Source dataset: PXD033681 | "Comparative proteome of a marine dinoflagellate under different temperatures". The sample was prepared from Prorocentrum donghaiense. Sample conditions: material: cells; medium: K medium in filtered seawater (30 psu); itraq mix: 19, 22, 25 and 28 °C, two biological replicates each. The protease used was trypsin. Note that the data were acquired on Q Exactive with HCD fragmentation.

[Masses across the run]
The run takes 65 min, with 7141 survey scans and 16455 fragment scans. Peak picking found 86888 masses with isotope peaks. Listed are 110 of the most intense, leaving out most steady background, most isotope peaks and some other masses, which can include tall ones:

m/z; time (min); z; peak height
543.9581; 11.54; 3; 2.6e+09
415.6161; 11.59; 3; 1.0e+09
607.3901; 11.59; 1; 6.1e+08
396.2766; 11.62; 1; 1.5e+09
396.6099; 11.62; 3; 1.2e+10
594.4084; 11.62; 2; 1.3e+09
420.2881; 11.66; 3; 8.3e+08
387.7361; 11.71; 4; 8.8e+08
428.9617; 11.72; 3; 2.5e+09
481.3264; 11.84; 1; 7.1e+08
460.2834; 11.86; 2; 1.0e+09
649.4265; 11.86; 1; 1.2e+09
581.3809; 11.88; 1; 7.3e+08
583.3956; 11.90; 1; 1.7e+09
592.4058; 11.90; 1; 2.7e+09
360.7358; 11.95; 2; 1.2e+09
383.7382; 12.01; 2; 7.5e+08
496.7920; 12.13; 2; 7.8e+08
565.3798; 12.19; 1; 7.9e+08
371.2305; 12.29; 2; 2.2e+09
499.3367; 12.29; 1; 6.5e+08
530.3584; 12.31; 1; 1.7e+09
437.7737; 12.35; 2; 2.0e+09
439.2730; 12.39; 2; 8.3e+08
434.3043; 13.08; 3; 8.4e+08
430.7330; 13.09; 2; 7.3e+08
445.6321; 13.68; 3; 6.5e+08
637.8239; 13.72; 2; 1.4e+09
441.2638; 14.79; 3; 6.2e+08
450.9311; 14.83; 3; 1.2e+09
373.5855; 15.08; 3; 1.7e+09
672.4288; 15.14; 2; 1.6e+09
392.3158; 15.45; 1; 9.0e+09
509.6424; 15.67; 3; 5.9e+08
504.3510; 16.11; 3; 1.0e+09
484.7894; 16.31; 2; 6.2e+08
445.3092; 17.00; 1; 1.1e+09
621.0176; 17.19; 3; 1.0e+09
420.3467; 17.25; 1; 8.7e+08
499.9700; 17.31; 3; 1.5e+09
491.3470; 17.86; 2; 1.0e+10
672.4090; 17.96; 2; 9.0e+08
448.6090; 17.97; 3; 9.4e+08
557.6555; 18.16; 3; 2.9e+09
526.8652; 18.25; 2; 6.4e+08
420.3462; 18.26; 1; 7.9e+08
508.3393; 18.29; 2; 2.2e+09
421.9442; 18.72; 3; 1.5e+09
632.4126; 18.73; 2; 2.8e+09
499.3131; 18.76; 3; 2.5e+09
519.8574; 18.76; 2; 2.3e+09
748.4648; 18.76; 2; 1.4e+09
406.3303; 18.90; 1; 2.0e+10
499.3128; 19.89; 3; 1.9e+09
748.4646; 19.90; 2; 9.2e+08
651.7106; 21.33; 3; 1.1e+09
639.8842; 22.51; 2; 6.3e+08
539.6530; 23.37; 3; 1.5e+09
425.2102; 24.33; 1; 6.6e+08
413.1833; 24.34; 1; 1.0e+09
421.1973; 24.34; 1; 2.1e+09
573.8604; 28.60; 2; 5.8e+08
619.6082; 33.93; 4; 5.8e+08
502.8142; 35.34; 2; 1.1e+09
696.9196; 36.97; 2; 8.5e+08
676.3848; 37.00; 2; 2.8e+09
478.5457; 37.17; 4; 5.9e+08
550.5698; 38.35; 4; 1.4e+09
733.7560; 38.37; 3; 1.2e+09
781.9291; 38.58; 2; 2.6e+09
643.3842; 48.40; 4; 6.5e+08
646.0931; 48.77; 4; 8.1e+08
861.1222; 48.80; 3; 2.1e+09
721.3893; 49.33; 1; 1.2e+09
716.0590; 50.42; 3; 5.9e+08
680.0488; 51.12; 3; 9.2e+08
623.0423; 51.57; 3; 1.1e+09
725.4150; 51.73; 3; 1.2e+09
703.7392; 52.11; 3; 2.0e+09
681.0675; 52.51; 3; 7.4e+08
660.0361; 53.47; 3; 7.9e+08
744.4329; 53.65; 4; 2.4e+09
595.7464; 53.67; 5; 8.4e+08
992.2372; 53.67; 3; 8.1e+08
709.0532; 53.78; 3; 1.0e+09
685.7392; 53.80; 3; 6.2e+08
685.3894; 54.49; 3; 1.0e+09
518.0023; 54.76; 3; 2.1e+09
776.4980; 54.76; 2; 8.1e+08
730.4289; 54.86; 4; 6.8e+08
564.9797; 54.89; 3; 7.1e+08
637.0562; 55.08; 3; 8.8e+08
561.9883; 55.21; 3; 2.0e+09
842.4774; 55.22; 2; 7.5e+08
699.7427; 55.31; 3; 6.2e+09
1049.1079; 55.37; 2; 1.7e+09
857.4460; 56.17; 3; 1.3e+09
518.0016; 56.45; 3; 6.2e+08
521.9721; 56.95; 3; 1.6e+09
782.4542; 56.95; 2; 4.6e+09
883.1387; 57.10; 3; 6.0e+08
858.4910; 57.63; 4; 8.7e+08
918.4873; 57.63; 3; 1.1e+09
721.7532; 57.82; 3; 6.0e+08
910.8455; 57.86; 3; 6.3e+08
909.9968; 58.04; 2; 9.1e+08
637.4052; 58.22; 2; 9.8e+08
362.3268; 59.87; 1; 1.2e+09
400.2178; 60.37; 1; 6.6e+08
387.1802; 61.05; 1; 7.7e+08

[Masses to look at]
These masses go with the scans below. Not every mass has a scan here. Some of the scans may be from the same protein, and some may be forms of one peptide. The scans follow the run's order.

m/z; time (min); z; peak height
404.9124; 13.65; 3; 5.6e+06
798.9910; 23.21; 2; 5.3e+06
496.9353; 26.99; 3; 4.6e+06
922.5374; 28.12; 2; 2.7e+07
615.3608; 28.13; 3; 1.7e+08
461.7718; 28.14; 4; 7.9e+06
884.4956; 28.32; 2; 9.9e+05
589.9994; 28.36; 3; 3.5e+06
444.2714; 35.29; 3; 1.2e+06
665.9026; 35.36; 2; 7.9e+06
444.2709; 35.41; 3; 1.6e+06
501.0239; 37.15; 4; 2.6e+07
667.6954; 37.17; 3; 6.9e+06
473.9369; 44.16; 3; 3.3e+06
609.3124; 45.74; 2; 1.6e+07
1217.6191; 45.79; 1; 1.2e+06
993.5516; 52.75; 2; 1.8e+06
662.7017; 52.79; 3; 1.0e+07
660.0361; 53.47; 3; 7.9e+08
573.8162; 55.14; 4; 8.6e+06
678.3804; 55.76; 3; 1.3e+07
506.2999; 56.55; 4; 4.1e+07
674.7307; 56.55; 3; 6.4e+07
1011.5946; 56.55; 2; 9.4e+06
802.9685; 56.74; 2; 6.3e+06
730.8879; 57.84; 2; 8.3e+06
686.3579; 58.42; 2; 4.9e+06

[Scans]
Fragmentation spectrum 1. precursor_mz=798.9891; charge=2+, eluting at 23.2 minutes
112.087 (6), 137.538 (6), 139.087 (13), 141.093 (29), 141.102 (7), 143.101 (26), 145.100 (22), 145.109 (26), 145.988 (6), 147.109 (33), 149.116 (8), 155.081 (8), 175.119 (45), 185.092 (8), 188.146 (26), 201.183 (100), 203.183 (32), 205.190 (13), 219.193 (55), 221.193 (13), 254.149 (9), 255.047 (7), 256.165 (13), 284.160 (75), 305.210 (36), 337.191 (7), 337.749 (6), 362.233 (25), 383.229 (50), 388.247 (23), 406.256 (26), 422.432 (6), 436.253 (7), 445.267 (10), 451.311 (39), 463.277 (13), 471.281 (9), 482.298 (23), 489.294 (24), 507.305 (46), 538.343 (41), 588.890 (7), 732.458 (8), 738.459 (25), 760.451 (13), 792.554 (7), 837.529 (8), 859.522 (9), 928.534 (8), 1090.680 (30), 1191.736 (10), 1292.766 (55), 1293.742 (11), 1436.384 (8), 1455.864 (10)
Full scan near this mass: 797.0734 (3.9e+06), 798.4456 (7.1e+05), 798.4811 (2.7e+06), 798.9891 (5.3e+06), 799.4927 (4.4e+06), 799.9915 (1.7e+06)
Annotated peaks: y1 +K[iTRAQ8plex] (451.311), y2 +S (538.343), y4 +SI (738.459), y5 +V (837.529), y8 +PGV (1090.680), y9 +T (1191.736), b1 +[iTRAQ8plex]-T (406.256), b2 +T (507.305), b5 +PGV (760.451), b6 +V (859.522), b2-H2O (489.294), b7-H2O (928.534), internal PGV (254.149), internal GVV (256.165), intact tag (305.210)
Proposed sequence: [iTRAQ8plex]-TTPGVVSISK[iTRAQ8plex]
Chance of being right: 85%
Lower-ranked matches: anything else (15%)

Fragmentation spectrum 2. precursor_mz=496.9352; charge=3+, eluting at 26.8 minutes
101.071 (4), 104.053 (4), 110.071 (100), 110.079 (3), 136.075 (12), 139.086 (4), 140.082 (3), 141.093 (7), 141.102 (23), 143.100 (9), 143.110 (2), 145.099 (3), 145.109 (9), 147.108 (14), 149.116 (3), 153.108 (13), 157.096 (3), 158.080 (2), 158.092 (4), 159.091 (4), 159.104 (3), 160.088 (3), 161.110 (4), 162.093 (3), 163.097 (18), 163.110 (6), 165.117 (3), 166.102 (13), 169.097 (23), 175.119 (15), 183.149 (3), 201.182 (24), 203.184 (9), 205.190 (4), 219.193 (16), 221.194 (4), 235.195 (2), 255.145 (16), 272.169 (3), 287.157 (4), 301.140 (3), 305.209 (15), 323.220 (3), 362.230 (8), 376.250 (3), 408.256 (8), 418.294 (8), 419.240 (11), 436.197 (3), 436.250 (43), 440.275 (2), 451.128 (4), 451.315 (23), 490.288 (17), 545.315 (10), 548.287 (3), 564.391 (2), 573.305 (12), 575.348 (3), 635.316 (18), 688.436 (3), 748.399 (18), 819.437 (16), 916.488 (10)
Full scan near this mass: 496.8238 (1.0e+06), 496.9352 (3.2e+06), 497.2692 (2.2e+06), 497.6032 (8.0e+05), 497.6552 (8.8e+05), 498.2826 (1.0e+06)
Annotated peaks: y1 +R (175.119), y2 +P (272.169), y3 +F (419.240), y4 +E (548.287), y5 +S (635.316), y6 +I (748.399), y7 +A (819.437), y8 +P (916.488), b1 +[iTRAQ8plex]-M (436.250), b2 +H (573.305), b2 2+ (287.157), y1-NH3 (158.092), y2-NH3 (255.145), a1 (408.256), a2 (545.315), internal PA-CO (141.102), internal PA (169.097), Imm-M (104.053), Imm-H (110.071)
Proposed sequence: [iTRAQ8plex]-MHPAISEFPR
Chance of being right: 99%

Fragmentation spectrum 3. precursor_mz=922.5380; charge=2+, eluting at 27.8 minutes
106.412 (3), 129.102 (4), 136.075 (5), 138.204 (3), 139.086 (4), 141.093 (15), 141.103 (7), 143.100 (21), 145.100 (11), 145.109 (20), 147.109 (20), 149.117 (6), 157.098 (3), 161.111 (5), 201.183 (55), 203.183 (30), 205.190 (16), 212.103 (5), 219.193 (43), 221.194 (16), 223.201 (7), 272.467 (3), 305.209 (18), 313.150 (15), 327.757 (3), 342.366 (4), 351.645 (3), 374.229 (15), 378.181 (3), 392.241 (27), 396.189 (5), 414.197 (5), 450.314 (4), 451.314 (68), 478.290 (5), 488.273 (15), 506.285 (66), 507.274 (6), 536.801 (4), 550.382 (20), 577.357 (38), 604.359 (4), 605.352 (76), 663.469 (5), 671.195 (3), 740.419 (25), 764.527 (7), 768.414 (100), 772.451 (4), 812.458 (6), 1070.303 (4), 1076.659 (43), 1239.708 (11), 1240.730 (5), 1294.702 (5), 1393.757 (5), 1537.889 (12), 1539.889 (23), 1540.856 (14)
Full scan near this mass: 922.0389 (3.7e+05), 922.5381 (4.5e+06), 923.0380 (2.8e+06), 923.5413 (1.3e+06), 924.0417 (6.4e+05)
Annotated peaks: y1 +K[iTRAQ8plex] (451.314), y2 +V (550.382), y3 +L (663.469), y4 +T (764.527), y7 +PNT (1076.659), y8 +Y (1239.708), b1 +[iTRAQ8plex]-S (392.241), b2 +N (506.285), b3 +V (605.352), b4 +Y (768.414), b9 (1294.702), b10 +V (1393.757), b2-H2O (488.273), a2 (478.290), a3 (577.357), a4 (740.419), internal PN (212.103), internal PNT (313.150), internal PNTT (414.197), Imm-Y (136.075), intact tag (305.209)
Proposed sequence: [iTRAQ8plex]-SNVYPNTTLVK[iTRAQ8plex]
Chance of being right: 99%

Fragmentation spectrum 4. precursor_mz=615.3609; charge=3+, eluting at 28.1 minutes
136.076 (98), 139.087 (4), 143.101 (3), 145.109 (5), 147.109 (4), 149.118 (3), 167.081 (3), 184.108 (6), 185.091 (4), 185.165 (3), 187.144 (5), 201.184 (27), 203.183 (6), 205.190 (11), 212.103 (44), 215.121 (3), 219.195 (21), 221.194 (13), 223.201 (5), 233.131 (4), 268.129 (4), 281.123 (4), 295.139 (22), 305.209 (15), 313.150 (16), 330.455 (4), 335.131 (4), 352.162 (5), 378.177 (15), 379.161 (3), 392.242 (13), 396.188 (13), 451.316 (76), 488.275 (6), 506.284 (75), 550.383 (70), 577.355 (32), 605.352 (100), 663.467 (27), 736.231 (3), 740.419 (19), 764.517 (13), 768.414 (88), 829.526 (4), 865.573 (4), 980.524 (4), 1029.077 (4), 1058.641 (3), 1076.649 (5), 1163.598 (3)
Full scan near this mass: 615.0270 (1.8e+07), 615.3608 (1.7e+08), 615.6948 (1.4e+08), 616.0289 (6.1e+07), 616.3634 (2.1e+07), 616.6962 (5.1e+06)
Same neutral mass as scan 3, in a different charge state and at about the same time. Recurring here: that scan's b2, b3, b4, y1, y2, y3, y4 and y7.
Annotated peaks: y1 +K[iTRAQ8plex] (451.316), y2 +V (550.383), y3 +L (663.467), y4 +T (764.517), y7 +PNT (1076.649), b1 +[iTRAQ8plex]-S (392.242), b2 +N (506.284), b3 +V (605.352), b4 +Y (768.414), y7-H2O (1058.641), b2-H2O (488.275), b8-H2O (1163.598), a3 (577.355), a4 (740.419), internal PN-CO (184.108), internal PN (212.103), internal PNT-H2O (295.139), internal PNT (313.150), Imm-Y (136.076), intact tag (305.209)
Proposed sequence: [iTRAQ8plex]-SNVYPNTTLVK[iTRAQ8plex]
Chance of being right: 99%

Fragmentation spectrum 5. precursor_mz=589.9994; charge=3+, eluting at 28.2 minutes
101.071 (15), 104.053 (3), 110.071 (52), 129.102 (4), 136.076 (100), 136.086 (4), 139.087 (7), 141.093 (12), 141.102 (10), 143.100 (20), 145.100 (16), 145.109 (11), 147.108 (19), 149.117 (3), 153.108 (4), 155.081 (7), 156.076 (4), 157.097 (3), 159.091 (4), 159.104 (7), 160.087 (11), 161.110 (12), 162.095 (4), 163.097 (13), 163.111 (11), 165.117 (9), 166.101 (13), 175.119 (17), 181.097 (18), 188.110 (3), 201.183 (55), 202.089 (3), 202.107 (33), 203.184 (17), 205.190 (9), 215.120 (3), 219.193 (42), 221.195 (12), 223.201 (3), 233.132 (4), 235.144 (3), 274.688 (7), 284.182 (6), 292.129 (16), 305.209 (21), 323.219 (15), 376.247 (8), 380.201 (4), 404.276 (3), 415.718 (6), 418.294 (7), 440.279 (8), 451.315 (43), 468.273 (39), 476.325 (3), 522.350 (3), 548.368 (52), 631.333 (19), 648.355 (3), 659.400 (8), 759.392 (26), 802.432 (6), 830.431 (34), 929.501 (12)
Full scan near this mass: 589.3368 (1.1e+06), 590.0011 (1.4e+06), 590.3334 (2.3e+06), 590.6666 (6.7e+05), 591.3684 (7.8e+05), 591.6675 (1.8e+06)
Annotated peaks: y1 +K[iTRAQ8plex] (451.315), y2 +P (548.368), y2 2+ (274.688), b1 +[iTRAQ8plex]-Y (468.273), b2 +Y (631.333), b3 +Q (759.392), b4 +A (830.431), b5 +V (929.501), y3-NH3 (659.400), a1 (440.279), a4 (802.432), Imm-Q (101.071), Imm-Y (136.076), intact tag (305.209)
Proposed sequence: [iTRAQ8plex]-YYQAVYQPK[iTRAQ8plex]
Chance of being right: 99%

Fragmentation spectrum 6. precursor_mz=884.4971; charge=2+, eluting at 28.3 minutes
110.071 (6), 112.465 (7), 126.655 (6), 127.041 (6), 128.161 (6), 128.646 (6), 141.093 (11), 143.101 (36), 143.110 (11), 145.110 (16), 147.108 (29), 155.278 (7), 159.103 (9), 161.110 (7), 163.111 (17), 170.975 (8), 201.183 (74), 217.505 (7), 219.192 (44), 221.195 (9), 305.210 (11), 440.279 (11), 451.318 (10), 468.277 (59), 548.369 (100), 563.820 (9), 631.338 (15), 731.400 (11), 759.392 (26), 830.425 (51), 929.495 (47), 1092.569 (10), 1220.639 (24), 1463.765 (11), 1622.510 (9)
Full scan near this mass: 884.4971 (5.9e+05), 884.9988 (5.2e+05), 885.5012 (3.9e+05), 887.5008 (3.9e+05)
Same neutral mass as scan 5, at another charge and at about the same time. Recurring here: that scan's b1, b2, b3, b4, b5, y1 and y2.
Annotated peaks: y1 +K[iTRAQ8plex] (451.318), y2 +P (548.369), b1 +[iTRAQ8plex]-Y (468.277), b2 +Y (631.338), b3 +Q (759.392), b4 +A (830.425), b5 +V (929.495), b6 +Y (1092.569), b7 +Q (1220.639), a1 (440.279), a3 (731.400), intact tag (305.210)
Proposed sequence: [iTRAQ8plex]-YYQAVYQPK[iTRAQ8plex]
Chance of being right: 99%

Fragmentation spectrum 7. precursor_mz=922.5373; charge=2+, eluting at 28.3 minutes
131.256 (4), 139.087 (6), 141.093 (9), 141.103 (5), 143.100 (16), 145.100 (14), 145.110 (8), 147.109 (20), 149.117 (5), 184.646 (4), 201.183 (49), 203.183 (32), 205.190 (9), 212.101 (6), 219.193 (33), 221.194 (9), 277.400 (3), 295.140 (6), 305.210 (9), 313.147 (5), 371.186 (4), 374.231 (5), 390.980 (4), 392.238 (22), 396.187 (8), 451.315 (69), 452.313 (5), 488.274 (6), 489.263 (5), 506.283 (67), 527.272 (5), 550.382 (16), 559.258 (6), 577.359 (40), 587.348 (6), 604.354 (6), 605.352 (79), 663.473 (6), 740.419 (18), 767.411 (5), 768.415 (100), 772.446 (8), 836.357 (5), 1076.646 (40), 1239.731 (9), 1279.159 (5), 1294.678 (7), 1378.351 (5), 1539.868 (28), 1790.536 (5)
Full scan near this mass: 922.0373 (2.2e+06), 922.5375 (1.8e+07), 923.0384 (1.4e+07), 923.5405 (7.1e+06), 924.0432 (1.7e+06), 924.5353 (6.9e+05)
The same neutral mass as scan 4, in a different charge state and at about the same time. Recurring here: that scan's b1, b2, b3, b4, y1, y2, y3 and y7.
Annotated peaks: y1 +K[iTRAQ8plex] (451.315), y2 +V (550.382), y3 +L (663.473), y7 (1076.646), y8 +Y (1239.731), b1 +[iTRAQ8plex]-S (392.238), b2 +N (506.283), b3 +V (605.352), b4 +Y (768.415), b9 (1294.678), b2-H2O (488.274), b2-NH3 (489.263), b3-H2O (587.348), a3 (577.359), a4 (740.419), internal PN (212.101), internal PNT-H2O (295.140), internal PNT (313.147), intact tag (305.210)
Proposed sequence: [iTRAQ8plex]-SNVYPNTTLVK[iTRAQ8plex]
Chance of being right: 99%

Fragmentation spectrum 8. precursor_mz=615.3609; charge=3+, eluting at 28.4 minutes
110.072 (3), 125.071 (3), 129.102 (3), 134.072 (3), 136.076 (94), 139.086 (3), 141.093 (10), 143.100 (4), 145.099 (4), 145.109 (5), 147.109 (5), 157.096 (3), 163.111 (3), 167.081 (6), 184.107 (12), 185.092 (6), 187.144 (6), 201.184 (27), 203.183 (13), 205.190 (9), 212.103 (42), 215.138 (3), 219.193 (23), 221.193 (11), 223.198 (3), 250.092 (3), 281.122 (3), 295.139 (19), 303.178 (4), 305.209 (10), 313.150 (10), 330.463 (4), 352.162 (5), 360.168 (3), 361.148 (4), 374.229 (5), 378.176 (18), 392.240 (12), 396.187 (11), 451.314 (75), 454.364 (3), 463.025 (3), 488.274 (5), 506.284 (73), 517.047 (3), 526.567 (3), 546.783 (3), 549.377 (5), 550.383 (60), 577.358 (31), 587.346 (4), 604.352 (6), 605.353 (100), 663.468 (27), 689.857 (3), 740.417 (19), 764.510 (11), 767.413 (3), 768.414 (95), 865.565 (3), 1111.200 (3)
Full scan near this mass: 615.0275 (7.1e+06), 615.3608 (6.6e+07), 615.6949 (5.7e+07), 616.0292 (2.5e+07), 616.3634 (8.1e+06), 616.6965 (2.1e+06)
Same precursor as scan 4 and at about the same time. Recurring here: scan 4's b1, b2, b3, b4, y1, y2, y3 and y4.
Annotated peaks: y1 +K[iTRAQ8plex] (451.314), y2 +V (550.383), y3 +L (663.468), y4 +T (764.510), y5 +T (865.565), b1 +[iTRAQ8plex]-S (392.240), b2 +N (506.284), b3 +V (605.353), b4 +Y (768.414), b2-H2O (488.274), b3-H2O (587.346), a3 (577.358), a4 (740.417), internal PN-CO (184.107), internal TL-CO (187.144), internal PN (212.103), internal TL (215.138), internal PNT-H2O (295.139), internal PNT (313.150), Imm-Y (136.076), intact tag (305.209)
Proposed sequence: [iTRAQ8plex]-SNVYPNTTLVK[iTRAQ8plex]
Chance of being right: 99%

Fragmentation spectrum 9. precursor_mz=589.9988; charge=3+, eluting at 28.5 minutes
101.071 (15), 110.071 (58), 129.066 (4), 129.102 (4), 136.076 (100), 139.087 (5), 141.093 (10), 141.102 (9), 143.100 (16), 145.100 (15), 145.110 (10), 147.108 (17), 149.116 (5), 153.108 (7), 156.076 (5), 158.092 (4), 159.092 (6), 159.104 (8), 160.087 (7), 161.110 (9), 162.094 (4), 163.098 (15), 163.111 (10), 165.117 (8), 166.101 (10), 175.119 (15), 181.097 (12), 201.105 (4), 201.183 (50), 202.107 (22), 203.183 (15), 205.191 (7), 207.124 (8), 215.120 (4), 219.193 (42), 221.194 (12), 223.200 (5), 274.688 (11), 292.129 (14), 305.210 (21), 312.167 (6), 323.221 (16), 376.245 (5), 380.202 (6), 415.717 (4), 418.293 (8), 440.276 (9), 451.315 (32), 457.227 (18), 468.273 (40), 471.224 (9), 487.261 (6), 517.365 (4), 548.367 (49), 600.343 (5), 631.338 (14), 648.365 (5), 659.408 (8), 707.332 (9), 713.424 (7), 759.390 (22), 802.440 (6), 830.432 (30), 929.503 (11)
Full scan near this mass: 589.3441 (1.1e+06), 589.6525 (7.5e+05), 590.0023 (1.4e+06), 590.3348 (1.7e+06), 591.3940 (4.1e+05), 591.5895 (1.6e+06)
Same precursor as scan 5 and at about the same time. Shared peaks include scan 5's b1, b2, b3, b4, b5, y1, y2 and y2 2+.
Annotated peaks: y1 +K[iTRAQ8plex] (451.315), y2 +P (548.367), y2 2+ (274.688), b1 +[iTRAQ8plex]-Y (468.273), b2 +Y (631.338), b3 +Q (759.390), b4 +A (830.432), b5 +V (929.503), y3-NH3 (659.408), a1 (440.276), a4 (802.440), Imm-Q (101.071), Imm-Y (136.076), intact tag (305.210)
Proposed sequence: [iTRAQ8plex]-YYQAVYQPK[iTRAQ8plex]
Chance of being right: 99%

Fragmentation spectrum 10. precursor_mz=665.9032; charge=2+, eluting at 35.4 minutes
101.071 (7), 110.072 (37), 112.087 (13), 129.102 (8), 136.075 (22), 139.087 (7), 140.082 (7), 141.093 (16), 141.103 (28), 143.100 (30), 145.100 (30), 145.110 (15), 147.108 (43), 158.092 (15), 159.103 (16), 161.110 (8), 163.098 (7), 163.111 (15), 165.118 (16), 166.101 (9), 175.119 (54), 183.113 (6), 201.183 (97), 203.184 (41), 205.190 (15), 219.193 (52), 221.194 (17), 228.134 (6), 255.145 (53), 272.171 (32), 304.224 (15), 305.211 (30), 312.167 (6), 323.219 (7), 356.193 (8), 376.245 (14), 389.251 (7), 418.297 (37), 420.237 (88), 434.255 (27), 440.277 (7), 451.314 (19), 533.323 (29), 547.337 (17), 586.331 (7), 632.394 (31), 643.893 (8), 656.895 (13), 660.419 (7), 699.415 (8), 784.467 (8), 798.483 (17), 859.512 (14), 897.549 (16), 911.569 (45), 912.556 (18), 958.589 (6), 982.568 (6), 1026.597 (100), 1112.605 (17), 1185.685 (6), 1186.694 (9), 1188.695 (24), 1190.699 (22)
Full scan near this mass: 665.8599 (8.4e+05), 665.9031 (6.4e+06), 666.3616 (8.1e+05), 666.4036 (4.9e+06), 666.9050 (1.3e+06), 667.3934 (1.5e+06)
Annotated peaks: y1 +R (175.119), y2 +P (272.171), y5 +NVT (586.331), y6 +L (699.415), y7 +V (798.483), y8 +I (911.569), b1 +[iTRAQ8plex]-D (420.237), b2 +I (533.323), b3 +V (632.394), b5 +LN (859.512), b6 +V (958.589), y1-NH3 (158.092), y2-NH3 (255.145), y3-NH3 (356.193), y4-NH3 2+ (228.134), p-H2O 2+ (656.895), Imm-R-NH3 (112.087), intact tag (305.211)
Proposed sequence: [iTRAQ8plex]-DIVLNVTPR
Chance of being right: 98%

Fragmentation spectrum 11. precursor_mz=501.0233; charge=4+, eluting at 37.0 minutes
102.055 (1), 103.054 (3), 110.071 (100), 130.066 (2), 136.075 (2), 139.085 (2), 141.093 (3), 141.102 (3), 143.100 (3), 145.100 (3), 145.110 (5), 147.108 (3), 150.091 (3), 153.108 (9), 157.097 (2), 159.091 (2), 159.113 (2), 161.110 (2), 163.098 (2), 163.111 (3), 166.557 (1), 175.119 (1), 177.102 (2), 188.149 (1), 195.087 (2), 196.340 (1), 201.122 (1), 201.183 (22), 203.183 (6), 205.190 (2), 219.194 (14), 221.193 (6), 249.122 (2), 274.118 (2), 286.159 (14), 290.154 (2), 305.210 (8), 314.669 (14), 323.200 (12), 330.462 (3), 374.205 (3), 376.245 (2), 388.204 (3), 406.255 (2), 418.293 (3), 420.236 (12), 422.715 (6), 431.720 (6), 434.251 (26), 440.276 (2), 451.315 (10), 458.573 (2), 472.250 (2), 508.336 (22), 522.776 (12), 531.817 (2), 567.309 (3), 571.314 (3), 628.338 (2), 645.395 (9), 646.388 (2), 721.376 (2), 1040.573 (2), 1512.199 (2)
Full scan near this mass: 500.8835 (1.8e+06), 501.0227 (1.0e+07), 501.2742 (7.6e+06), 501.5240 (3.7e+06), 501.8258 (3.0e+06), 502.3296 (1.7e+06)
Annotated peaks: y1 +K[iTRAQ8plex] (451.315), y2 +G (508.336), y3 +H (645.395), y3 2+ (323.200), y6 +TFF (1040.573), b1 +[iTRAQ8plex]-E (434.251), b2 +H (571.314), b2 2+ (286.159), b3 +G (628.338), b3 2+ (314.669), b4 2+ +F (388.204), b5 2+ +S (431.720), b5-H2O 2+ (422.715), b6-H2O 2+ (472.250), b7-H2O 2+ (522.776), a1 (406.255), internal HG (195.087), internal VT (201.122), internal TF (249.122), Imm-E (102.055), Imm-H (110.071), intact tag (305.210)
Proposed sequence: [iTRAQ8plex]-EHGFSVTFFHGK[iTRAQ8plex]
Chance of being right: 99%

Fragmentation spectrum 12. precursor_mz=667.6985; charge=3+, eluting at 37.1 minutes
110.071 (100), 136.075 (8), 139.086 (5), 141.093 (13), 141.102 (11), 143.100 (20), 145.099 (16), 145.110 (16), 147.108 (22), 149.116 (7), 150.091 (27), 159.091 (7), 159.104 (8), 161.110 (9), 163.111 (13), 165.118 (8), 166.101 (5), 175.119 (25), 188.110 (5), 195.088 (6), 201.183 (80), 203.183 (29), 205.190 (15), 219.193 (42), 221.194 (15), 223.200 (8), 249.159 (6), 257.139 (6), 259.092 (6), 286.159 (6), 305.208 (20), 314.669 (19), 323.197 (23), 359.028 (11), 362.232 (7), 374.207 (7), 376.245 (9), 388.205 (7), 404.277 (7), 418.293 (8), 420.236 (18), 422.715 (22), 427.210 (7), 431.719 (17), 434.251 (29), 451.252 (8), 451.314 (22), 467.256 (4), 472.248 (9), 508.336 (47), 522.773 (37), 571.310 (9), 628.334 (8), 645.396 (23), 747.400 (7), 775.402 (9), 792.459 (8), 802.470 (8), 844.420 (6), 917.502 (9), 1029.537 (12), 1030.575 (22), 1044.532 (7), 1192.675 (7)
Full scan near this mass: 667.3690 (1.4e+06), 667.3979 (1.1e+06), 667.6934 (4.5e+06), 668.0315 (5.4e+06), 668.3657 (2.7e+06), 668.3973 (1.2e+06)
Same neutral mass as scan 11, at another charge and at about the same time. The peaks in common include scan 11's b3, b3 2+, b4 2+, b5 2+, y1, y2, y3 and y3 2+.
Annotated peaks: y1 +K[iTRAQ8plex] (451.314), y2 +G (508.336), y3 +H (645.396), y3 2+ (323.197), y4 +F (792.459), b1 +[iTRAQ8plex]-E (434.251), b2 +H (571.310), b2 2+ (286.159), b3 +G (628.334), b3 2+ (314.669), b4 +F (775.402), b4 2+ (388.205), b5 2+ +S (431.719), b5-H2O (844.420), b5-H2O 2+ (422.715), b6-H2O 2+ (472.248), b7-H2O (1044.532), b7-H2O 2+ (522.773), a4 (747.400), internal HG (195.088), Imm-H (110.071), intact tag (305.208)
Proposed sequence: [iTRAQ8plex]-EHGFSVTFFHGK[iTRAQ8plex]
Chance of being right: 99%

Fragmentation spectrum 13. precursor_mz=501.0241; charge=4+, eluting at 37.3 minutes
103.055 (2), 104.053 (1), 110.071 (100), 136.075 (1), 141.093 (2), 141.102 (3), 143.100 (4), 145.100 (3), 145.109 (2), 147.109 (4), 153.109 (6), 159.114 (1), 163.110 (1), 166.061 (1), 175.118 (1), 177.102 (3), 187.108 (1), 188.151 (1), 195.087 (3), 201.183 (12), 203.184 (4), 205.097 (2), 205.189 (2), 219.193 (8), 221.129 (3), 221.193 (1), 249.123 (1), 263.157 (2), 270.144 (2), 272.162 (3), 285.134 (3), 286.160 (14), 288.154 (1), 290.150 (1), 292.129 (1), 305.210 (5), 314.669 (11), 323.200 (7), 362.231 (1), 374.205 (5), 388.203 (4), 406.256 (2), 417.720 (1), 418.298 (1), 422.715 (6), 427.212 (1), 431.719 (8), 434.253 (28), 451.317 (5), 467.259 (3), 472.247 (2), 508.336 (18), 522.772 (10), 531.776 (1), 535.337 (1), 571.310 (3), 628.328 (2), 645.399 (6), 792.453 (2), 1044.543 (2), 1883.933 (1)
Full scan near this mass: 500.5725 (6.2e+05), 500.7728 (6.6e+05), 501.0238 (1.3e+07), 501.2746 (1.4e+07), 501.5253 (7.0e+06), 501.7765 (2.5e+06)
Same precursor as scan 11 and at about the same time. Shared peaks include scan 11's b3, b3 2+, b4 2+, b5 2+, y1, y2, y3 and y3 2+.
Annotated peaks: y1 +K[iTRAQ8plex] (451.317), y2 +G (508.336), y3 +H (645.399), y3 2+ (323.200), b1 +[iTRAQ8plex]-E (434.253), b2 +H (571.310), b2 2+ (286.160), b3 +G (628.328), b3 2+ (314.669), b4 2+ +F (388.203), b5 2+ +S (431.719), b7 2+ +VT (531.776), b5-H2O 2+ (422.715), b6-H2O 2+ (472.247), b7-H2O (1044.543), b7-H2O 2+ (522.772), a1 (406.256), internal GF-CO (177.102), internal SV (187.108), internal HG (195.087), internal GF (205.097), internal TF-CO (221.129), internal TF (249.123), internal SVT-H2O (270.144), internal FH (285.134), internal SVT (288.154), internal GFS (292.129), Imm-H (110.071), intact tag (305.210)
Proposed sequence: [iTRAQ8plex]-EHGFSVTFFHGK[iTRAQ8plex]
Chance of being right: 99%

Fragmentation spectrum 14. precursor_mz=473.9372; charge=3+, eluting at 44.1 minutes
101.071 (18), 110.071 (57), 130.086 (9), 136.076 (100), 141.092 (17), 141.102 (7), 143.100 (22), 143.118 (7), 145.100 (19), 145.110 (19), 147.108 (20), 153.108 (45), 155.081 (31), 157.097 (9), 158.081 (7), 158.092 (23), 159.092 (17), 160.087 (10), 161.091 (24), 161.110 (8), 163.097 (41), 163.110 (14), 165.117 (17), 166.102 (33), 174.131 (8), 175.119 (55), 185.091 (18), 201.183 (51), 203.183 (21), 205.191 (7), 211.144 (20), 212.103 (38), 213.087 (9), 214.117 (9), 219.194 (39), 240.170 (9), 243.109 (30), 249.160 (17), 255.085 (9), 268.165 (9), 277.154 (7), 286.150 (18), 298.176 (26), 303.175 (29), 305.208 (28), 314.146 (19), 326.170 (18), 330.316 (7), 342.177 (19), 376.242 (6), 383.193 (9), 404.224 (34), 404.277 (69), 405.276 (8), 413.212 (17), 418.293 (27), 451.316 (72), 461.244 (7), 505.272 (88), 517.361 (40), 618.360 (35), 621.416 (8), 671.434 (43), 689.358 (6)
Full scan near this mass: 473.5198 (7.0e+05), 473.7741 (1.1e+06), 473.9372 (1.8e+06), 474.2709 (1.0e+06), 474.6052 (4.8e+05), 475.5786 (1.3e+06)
Annotated peaks: y1 +R (175.119), y3 +GA (303.175), y4 +T (404.224), y5 +T (505.272), y6 +I (618.360), b2 +VN (214.117), b3 +Q (342.177), b4 +A (413.212), b6 +IY (689.358), y1-NH3 (158.092), y3-NH3 (286.150), internal NQA (314.146), Imm-Q (101.071), Imm-Y (136.076)
Proposed sequence: VNQAIYLITTGAR
Chance of being right: 99%

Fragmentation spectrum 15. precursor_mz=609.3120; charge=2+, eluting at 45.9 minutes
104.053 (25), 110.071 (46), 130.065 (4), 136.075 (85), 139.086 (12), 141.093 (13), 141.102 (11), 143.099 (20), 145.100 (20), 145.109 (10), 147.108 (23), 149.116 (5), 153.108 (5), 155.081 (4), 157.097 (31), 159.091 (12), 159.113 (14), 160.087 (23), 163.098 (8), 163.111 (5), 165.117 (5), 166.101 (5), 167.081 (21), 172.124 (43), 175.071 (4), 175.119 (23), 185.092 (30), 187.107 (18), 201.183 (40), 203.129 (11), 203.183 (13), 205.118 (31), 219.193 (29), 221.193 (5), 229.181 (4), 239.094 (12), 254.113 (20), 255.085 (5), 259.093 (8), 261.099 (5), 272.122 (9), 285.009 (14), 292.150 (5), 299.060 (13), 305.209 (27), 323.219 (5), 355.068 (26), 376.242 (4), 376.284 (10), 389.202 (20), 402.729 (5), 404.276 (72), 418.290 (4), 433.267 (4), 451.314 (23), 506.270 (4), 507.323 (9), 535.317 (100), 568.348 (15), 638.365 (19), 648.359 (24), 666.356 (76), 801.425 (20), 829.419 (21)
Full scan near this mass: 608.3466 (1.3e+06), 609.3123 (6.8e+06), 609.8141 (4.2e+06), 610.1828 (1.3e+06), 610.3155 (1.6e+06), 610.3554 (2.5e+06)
Annotated peaks: y2 +SV (205.118), y3 +S (292.150), y4 +P (389.202), b1 +[iTRAQ8plex]-V (404.276), b2 +M (535.317), b3 +M (666.356), b4 +Y (829.419), y2-H2O (187.107), b3-H2O (648.359), a1 (376.284), a2 (507.323), a3 (638.365), a4 (801.425), internal PS-CO (157.097), internal PS-H2O (167.081), internal SS (175.071), internal PS (185.092), internal PSS-H2O (254.113), internal PSS (272.122), Imm-M (104.053), Imm-Y (136.075), intact tag (305.209)
Proposed sequence: [iTRAQ8plex]-VMMYPSSV
Chance of being right: 98%

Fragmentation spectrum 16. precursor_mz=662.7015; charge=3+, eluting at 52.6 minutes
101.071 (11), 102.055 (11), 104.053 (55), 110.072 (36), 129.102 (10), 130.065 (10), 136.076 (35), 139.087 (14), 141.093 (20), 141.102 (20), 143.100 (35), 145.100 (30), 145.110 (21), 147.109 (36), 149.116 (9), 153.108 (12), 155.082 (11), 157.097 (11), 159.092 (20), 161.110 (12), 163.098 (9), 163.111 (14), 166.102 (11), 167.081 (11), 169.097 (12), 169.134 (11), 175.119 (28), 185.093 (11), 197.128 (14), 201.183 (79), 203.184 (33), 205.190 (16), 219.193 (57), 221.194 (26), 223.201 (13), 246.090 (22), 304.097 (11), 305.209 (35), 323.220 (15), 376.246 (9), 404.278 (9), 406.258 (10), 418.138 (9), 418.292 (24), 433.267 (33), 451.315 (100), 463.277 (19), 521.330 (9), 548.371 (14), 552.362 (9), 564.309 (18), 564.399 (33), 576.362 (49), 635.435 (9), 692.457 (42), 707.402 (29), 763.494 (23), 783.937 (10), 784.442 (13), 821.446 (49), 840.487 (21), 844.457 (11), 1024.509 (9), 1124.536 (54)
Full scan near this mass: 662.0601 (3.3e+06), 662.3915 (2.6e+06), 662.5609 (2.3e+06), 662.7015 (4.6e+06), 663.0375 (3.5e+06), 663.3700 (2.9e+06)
Annotated peaks: y1 +K[iTRAQ8plex] (451.315), y2 +L (564.399), y3 +A (635.435), y4 +G (692.457), y5 +A (763.494), b1 +[iTRAQ8plex]-T (406.258), b2 +G (463.277), b3 +I (576.362), b4 +M (707.402), b5 +N (821.446), b8 +MGD (1124.536), a3 (548.371), internal MGD (304.097), internal NMGD (418.138), Imm-M (104.053), intact tag (305.209)
Proposed sequence: [iTRAQ8plex]-TGIMNMGDVAGALK[iTRAQ8plex]
Chance of being right: 99%

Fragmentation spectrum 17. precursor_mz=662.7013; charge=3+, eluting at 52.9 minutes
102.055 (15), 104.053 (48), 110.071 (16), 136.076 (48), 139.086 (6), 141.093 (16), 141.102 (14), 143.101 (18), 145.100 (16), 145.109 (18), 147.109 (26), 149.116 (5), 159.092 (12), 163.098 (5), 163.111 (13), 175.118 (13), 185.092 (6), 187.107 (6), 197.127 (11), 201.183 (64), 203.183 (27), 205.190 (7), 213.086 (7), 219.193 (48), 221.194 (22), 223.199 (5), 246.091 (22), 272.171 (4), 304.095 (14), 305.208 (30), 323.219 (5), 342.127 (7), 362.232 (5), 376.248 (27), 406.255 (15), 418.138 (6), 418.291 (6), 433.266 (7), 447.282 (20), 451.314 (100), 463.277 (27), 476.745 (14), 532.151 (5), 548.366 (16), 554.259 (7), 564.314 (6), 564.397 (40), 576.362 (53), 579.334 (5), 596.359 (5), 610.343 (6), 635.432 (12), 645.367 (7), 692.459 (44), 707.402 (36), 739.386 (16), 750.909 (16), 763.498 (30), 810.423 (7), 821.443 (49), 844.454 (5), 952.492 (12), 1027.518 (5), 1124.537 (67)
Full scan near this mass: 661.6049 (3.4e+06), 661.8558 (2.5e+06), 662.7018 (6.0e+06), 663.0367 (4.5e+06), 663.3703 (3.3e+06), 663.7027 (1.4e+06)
Same precursor as scan 16 and at about the same time. The peaks in common include scan 16's b4, b5, b8, y1, y2, y3, y4 and y5.
Annotated peaks: y1 +K[iTRAQ8plex] (451.314), y2 +L (564.397), y3 +A (635.432), y4 +G (692.459), y5 +A (763.498), b1 +[iTRAQ8plex]-T (406.255), b2 +G (463.277), b3 +I (576.362), b4 +M (707.402), b5 +N (821.443), b6 +M (952.492), b8 +GD (1124.537), a3 (548.366), internal MN (246.091), internal MGD (304.095), internal NMGD (418.138), Imm-M (104.053)
Proposed sequence: [iTRAQ8plex]-TGIMNMGDVAGALK[iTRAQ8plex]
Chance of being right: 99%

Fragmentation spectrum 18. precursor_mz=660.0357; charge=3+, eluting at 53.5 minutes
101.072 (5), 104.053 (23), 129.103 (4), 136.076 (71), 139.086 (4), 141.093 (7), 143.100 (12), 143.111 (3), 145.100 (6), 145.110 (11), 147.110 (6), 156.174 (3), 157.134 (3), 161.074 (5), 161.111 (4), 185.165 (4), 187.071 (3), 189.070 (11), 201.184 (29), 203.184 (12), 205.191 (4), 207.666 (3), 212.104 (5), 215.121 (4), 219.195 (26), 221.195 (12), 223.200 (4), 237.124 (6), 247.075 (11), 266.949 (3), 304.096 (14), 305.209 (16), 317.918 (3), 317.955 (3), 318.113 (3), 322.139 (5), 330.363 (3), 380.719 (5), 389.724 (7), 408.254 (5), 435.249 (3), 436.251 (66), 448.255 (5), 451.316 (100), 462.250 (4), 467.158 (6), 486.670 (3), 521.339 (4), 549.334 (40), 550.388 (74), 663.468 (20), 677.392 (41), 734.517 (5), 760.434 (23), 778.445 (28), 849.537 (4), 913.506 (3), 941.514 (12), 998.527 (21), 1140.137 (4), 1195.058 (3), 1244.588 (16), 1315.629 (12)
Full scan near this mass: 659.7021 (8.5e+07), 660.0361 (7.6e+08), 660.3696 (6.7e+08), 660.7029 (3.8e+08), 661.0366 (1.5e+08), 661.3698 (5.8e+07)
Annotated peaks: nothing assigned
Proposed sequence: unknown

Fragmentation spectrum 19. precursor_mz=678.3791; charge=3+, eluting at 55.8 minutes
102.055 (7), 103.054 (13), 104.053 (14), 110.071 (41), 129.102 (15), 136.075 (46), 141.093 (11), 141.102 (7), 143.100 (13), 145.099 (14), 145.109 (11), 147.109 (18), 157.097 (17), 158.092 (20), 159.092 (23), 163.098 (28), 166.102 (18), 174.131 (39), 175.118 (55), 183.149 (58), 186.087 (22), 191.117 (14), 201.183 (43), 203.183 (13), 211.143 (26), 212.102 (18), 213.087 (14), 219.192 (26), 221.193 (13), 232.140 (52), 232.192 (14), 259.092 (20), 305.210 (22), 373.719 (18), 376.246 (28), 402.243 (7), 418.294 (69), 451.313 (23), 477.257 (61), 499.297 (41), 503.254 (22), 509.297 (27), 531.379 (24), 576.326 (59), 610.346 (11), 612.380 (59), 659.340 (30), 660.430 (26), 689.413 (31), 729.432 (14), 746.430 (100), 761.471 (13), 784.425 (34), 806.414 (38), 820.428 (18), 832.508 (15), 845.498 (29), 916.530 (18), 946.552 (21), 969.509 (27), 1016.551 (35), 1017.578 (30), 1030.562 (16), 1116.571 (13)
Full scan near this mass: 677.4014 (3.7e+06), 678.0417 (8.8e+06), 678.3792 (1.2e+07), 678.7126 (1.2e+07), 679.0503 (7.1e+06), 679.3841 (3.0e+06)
Annotated peaks: y1 +R (175.118), y2 +G (232.140), y5 +GVD (503.254), y7 +GV (659.340), y8 +F (806.414), y10 +PI (1016.551), b1 +[iTRAQ8plex]-L (418.294), b2 +I (531.379), b4 +ET (761.471), b5 +A (832.508), b6 +N (946.552), b7 +A (1017.578), y1-NH3 (158.092), Imm-E (102.055), intact tag (305.210)
Proposed sequence: [iTRAQ8plex]-LIETANAPIFGVGVDGR
Chance of being right: 99%

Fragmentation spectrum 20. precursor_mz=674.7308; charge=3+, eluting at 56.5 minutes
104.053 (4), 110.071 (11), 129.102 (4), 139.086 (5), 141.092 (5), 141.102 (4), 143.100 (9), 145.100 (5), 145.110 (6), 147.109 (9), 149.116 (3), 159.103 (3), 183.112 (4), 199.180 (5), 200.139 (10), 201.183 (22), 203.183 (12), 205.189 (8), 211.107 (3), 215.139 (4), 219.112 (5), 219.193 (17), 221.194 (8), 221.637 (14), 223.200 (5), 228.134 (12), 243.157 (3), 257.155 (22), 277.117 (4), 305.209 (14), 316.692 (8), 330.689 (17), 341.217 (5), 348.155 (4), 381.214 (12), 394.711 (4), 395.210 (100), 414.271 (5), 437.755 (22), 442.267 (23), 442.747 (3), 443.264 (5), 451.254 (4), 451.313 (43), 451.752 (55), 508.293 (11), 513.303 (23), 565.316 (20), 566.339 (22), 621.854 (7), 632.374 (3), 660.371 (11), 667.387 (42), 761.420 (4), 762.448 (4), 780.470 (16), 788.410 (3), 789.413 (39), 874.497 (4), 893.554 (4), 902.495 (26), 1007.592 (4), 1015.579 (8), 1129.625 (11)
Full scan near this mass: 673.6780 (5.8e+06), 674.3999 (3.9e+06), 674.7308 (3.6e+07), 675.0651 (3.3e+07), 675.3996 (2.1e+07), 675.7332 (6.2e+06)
Annotated peaks: y1 +K[iTRAQ8plex] (451.313), y2 +D (566.339), y3 +T (667.387), y4 +L (780.470), y5 +L (893.554), y6 +N (1007.592), b1 +[iTRAQ8plex]-H (442.267), b1 2+ (221.637), b2 +A (513.303), b2 2+ (257.155), b3 +F (660.371), b3 2+ (330.689), b4 +E (789.413), b4 2+ (395.210), b5 +I (902.495), b5 2+ (451.752), b6 +I (1015.579), b6 2+ (508.293), b7 +N (1129.625), b7 2+ (565.316), b8 2+ +L (621.854), b5-H2O 2+ (442.747), a1 (414.271), a3 (632.374), a4 (761.420), a5 (874.497), internal IN-CO (200.139), internal LT (215.139), internal AF (219.112), internal IN (228.134), internal FE (277.117), internal IIN (341.217), internal AFE (348.155), Imm-H (110.071), intact tag (305.209)
Proposed sequence: [iTRAQ8plex]-HAFEIINLLTDK[iTRAQ8plex]
Chance of being right: 99%

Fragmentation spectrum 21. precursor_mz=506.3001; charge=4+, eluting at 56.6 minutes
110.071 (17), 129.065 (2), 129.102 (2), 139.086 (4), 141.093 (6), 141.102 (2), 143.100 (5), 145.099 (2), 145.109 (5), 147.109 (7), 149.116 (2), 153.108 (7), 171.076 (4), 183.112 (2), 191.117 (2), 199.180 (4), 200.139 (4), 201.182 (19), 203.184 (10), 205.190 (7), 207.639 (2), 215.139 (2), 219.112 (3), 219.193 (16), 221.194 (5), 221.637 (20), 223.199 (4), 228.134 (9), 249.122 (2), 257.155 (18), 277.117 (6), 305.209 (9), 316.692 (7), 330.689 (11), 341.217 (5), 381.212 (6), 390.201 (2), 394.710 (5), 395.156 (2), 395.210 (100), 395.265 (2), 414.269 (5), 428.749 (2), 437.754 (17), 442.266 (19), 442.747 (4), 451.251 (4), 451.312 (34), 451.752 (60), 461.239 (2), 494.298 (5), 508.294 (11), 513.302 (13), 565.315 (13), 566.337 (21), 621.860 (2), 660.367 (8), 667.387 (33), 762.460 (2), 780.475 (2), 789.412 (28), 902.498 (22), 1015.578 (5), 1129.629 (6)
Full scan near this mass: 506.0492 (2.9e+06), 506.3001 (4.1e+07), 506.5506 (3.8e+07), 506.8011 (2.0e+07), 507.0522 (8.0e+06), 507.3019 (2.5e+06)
The same neutral mass as scan 20, in a different charge state and at about the same time. The peaks in common include that scan's b6 2+, b7, b7 2+, b8 2+, y1, y2, y3 and y4.
Annotated peaks: y1 +K[iTRAQ8plex] (451.312), y2 +D (566.337), y3 +T (667.387), y4 +L (780.475), b1 +[iTRAQ8plex]-H (442.266), b1 2+ (221.637), b2 +A (513.302), b2 2+ (257.155), b3 +F (660.367), b3 2+ (330.689), b4 +E (789.412), b4 2+ (395.210), b5 +I (902.498), b5 2+ (451.752), b6 +I (1015.578), b6 2+ (508.294), b7 +N (1129.629), b7 2+ (565.315), b8 2+ +L (621.860), y4-H2O (762.460), b5-H2O 2+ (442.747), a1 (414.269), internal AF-CO (191.117), internal IN-CO (200.139), internal LT (215.139), internal AF (219.112), internal IN (228.134), internal FE-CO (249.122), internal FE (277.117), internal IIN (341.217), internal FEI (390.201), internal AFEI (461.239), Imm-H (110.071), intact tag (305.209)
Proposed sequence: [iTRAQ8plex]-HAFEIINLLTDK[iTRAQ8plex]
Chance of being right: 99%

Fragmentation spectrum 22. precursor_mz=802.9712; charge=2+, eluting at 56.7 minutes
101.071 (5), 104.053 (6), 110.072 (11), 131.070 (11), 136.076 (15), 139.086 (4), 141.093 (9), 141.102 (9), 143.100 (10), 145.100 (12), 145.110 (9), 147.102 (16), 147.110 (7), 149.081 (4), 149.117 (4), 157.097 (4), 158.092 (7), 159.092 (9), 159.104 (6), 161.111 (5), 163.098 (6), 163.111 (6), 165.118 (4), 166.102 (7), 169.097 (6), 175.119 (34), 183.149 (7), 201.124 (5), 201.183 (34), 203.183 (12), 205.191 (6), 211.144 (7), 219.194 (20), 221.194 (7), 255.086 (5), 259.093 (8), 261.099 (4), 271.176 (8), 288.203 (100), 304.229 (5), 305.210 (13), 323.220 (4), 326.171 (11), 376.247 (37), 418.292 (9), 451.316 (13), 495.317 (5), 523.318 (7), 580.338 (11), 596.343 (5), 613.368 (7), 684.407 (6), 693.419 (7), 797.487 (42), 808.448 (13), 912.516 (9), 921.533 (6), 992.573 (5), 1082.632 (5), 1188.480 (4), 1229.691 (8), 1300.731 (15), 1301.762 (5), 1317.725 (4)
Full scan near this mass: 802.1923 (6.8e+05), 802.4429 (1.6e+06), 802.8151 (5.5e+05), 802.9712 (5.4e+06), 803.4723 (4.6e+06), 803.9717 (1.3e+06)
Annotated peaks: y1 +R (175.119), y2 +L (288.203), y5 +PLD (613.368), y6 +A (684.407), y7 +L (797.487), y8 +N[Deamidated] (912.516), y10 +GL (1082.632), y11 +F (1229.691), b1 +[iTRAQ8plex]-A (376.247), b2 +F (523.318), b3 +G (580.338), b4 +L (693.419), b5 +N[Deamidated] (808.448), b6 +L (921.533), b7 +A (992.573), b10 +PLD (1317.725), y1-NH3 (158.092), y2-NH3 (271.176), y5-NH3 (596.343), a2 (495.317), internal AP-CO (141.102), internal AP (169.097), internal PL-CO (183.149), internal PL (211.144), internal PLD (326.171), intact tag (305.210)
Proposed sequence: [iTRAQ8plex]-AFGLN[Deamidated]LAPLDLR
Chance of being right: 99%

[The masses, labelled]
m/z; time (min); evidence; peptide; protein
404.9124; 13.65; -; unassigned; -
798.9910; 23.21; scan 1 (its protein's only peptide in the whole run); [iTRAQ8plex]-TTPGVVSISK[iTRAQ8plex]; PDZ domain-containing protein (A0ABN9W591) (rests on one peptide)
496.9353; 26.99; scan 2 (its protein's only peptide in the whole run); [iTRAQ8plex]-MHPAISEFPR; Uncharacterized protein (A0ABN9V2B8) (rests on one peptide)
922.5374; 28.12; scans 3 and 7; [iTRAQ8plex]-SNVYPNTTLVK[iTRAQ8plex]; 60S ribosomal protein L35a (A0ABN9U978)
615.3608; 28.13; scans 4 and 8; [iTRAQ8plex]-SNVYPNTTLVK[iTRAQ8plex]; 60S ribosomal protein L35a (A0ABN9U978)
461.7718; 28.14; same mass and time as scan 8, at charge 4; [iTRAQ8plex]-SNVYPNTTLVK[iTRAQ8plex]; 60S ribosomal protein L35a (A0ABN9U978)
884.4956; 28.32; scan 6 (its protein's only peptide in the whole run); [iTRAQ8plex]-YYQAVYQPK[iTRAQ8plex]; J domain-containing protein (A0ABN9V6G2) (rests on one peptide)
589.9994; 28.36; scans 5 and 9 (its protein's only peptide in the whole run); [iTRAQ8plex]-YYQAVYQPK[iTRAQ8plex]; J domain-containing protein (A0ABN9V6G2) (rests on one peptide)
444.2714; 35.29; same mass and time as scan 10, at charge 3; [iTRAQ8plex]-DIVLNVTPR; histidine kinase (A0ABN9YBN5)
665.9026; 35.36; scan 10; [iTRAQ8plex]-DIVLNVTPR; histidine kinase (A0ABN9YBN5)
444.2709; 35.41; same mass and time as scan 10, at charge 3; [iTRAQ8plex]-DIVLNVTPR; histidine kinase (A0ABN9YBN5)
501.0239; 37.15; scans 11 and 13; [iTRAQ8plex]-EHGFSVTFFHGK[iTRAQ8plex]; phosphoenolpyruvate carboxylase (A0ABN9VP32)
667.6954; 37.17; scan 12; [iTRAQ8plex]-EHGFSVTFFHGK[iTRAQ8plex]; phosphoenolpyruvate carboxylase (A0ABN9VP32)
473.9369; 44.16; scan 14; VNQAIYLITTGAR; Small ribosomal subunit protein uS7 domain-containing protein (A0ABN9WSM1)
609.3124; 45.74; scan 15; [iTRAQ8plex]-VMMYPSSV; 60S ribosomal protein L35a (A0ABN9U978)
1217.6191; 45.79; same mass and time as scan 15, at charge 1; [iTRAQ8plex]-VMMYPSSV; 60S ribosomal protein L35a (A0ABN9U978)
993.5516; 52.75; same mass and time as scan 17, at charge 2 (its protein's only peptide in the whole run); [iTRAQ8plex]-TGIMNMGDVAGALK[iTRAQ8plex]; W2 domain-containing protein (A0ABN9Q9N8) (rests on one peptide)
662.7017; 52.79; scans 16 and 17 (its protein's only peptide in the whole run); [iTRAQ8plex]-TGIMNMGDVAGALK[iTRAQ8plex]; W2 domain-containing protein (A0ABN9Q9N8) (rests on one peptide)
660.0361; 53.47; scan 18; unassigned; -
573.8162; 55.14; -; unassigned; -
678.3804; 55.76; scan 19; [iTRAQ8plex]-LIETANAPIFGVGVDGR; histidine kinase (A0ABN9YBN5)
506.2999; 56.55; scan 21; [iTRAQ8plex]-HAFEIINLLTDK[iTRAQ8plex]; Small ribosomal subunit protein uS7 domain-containing protein (A0ABN9WSM1)
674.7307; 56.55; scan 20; [iTRAQ8plex]-HAFEIINLLTDK[iTRAQ8plex]; Small ribosomal subunit protein uS7 domain-containing protein (A0ABN9WSM1)
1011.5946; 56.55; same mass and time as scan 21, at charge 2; [iTRAQ8plex]-HAFEIINLLTDK[iTRAQ8plex]; Small ribosomal subunit protein uS7 domain-containing protein (A0ABN9WSM1)
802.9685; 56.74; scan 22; [iTRAQ8plex]-AFGLN[Deamidated]LAPLDLR; phosphoenolpyruvate carboxylase (A0ABN9VP32)
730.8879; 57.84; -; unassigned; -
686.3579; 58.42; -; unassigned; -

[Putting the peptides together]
- Scans 3, 4, 7, 8 and 15: 2 peptides of 60S ribosomal protein L35a (PCOR1329_LOCUS46355, A0ABN9U978, Prorocentrum cordatum). These scans cover residues 38-48 and 117-124 of its 124 residues.
- Scans 10 and 19: 2 peptides of histidine kinase (PCOR1329_LOCUS82873, A0ABN9YBN5, Prorocentrum cordatum). These scans cover residues 981-997 and 1825-1833 of its 2331 residues.
- Scans 11, 12, 13 and 22: 2 peptides of phosphoenolpyruvate carboxylase (PCOR1329_LOCUS59042, A0ABN9VP32, Prorocentrum cordatum). These scans cover residues 467-478 and 659-670 of its 981 residues.
- Scans 14, 20 and 21: 2 peptides of Small ribosomal subunit protein uS7 domain-containing protein (PCOR1329_LOCUS70198, A0ABN9WSM1, Prorocentrum cordatum). These scans cover residues 84-95 and 136-148 of its 194 residues.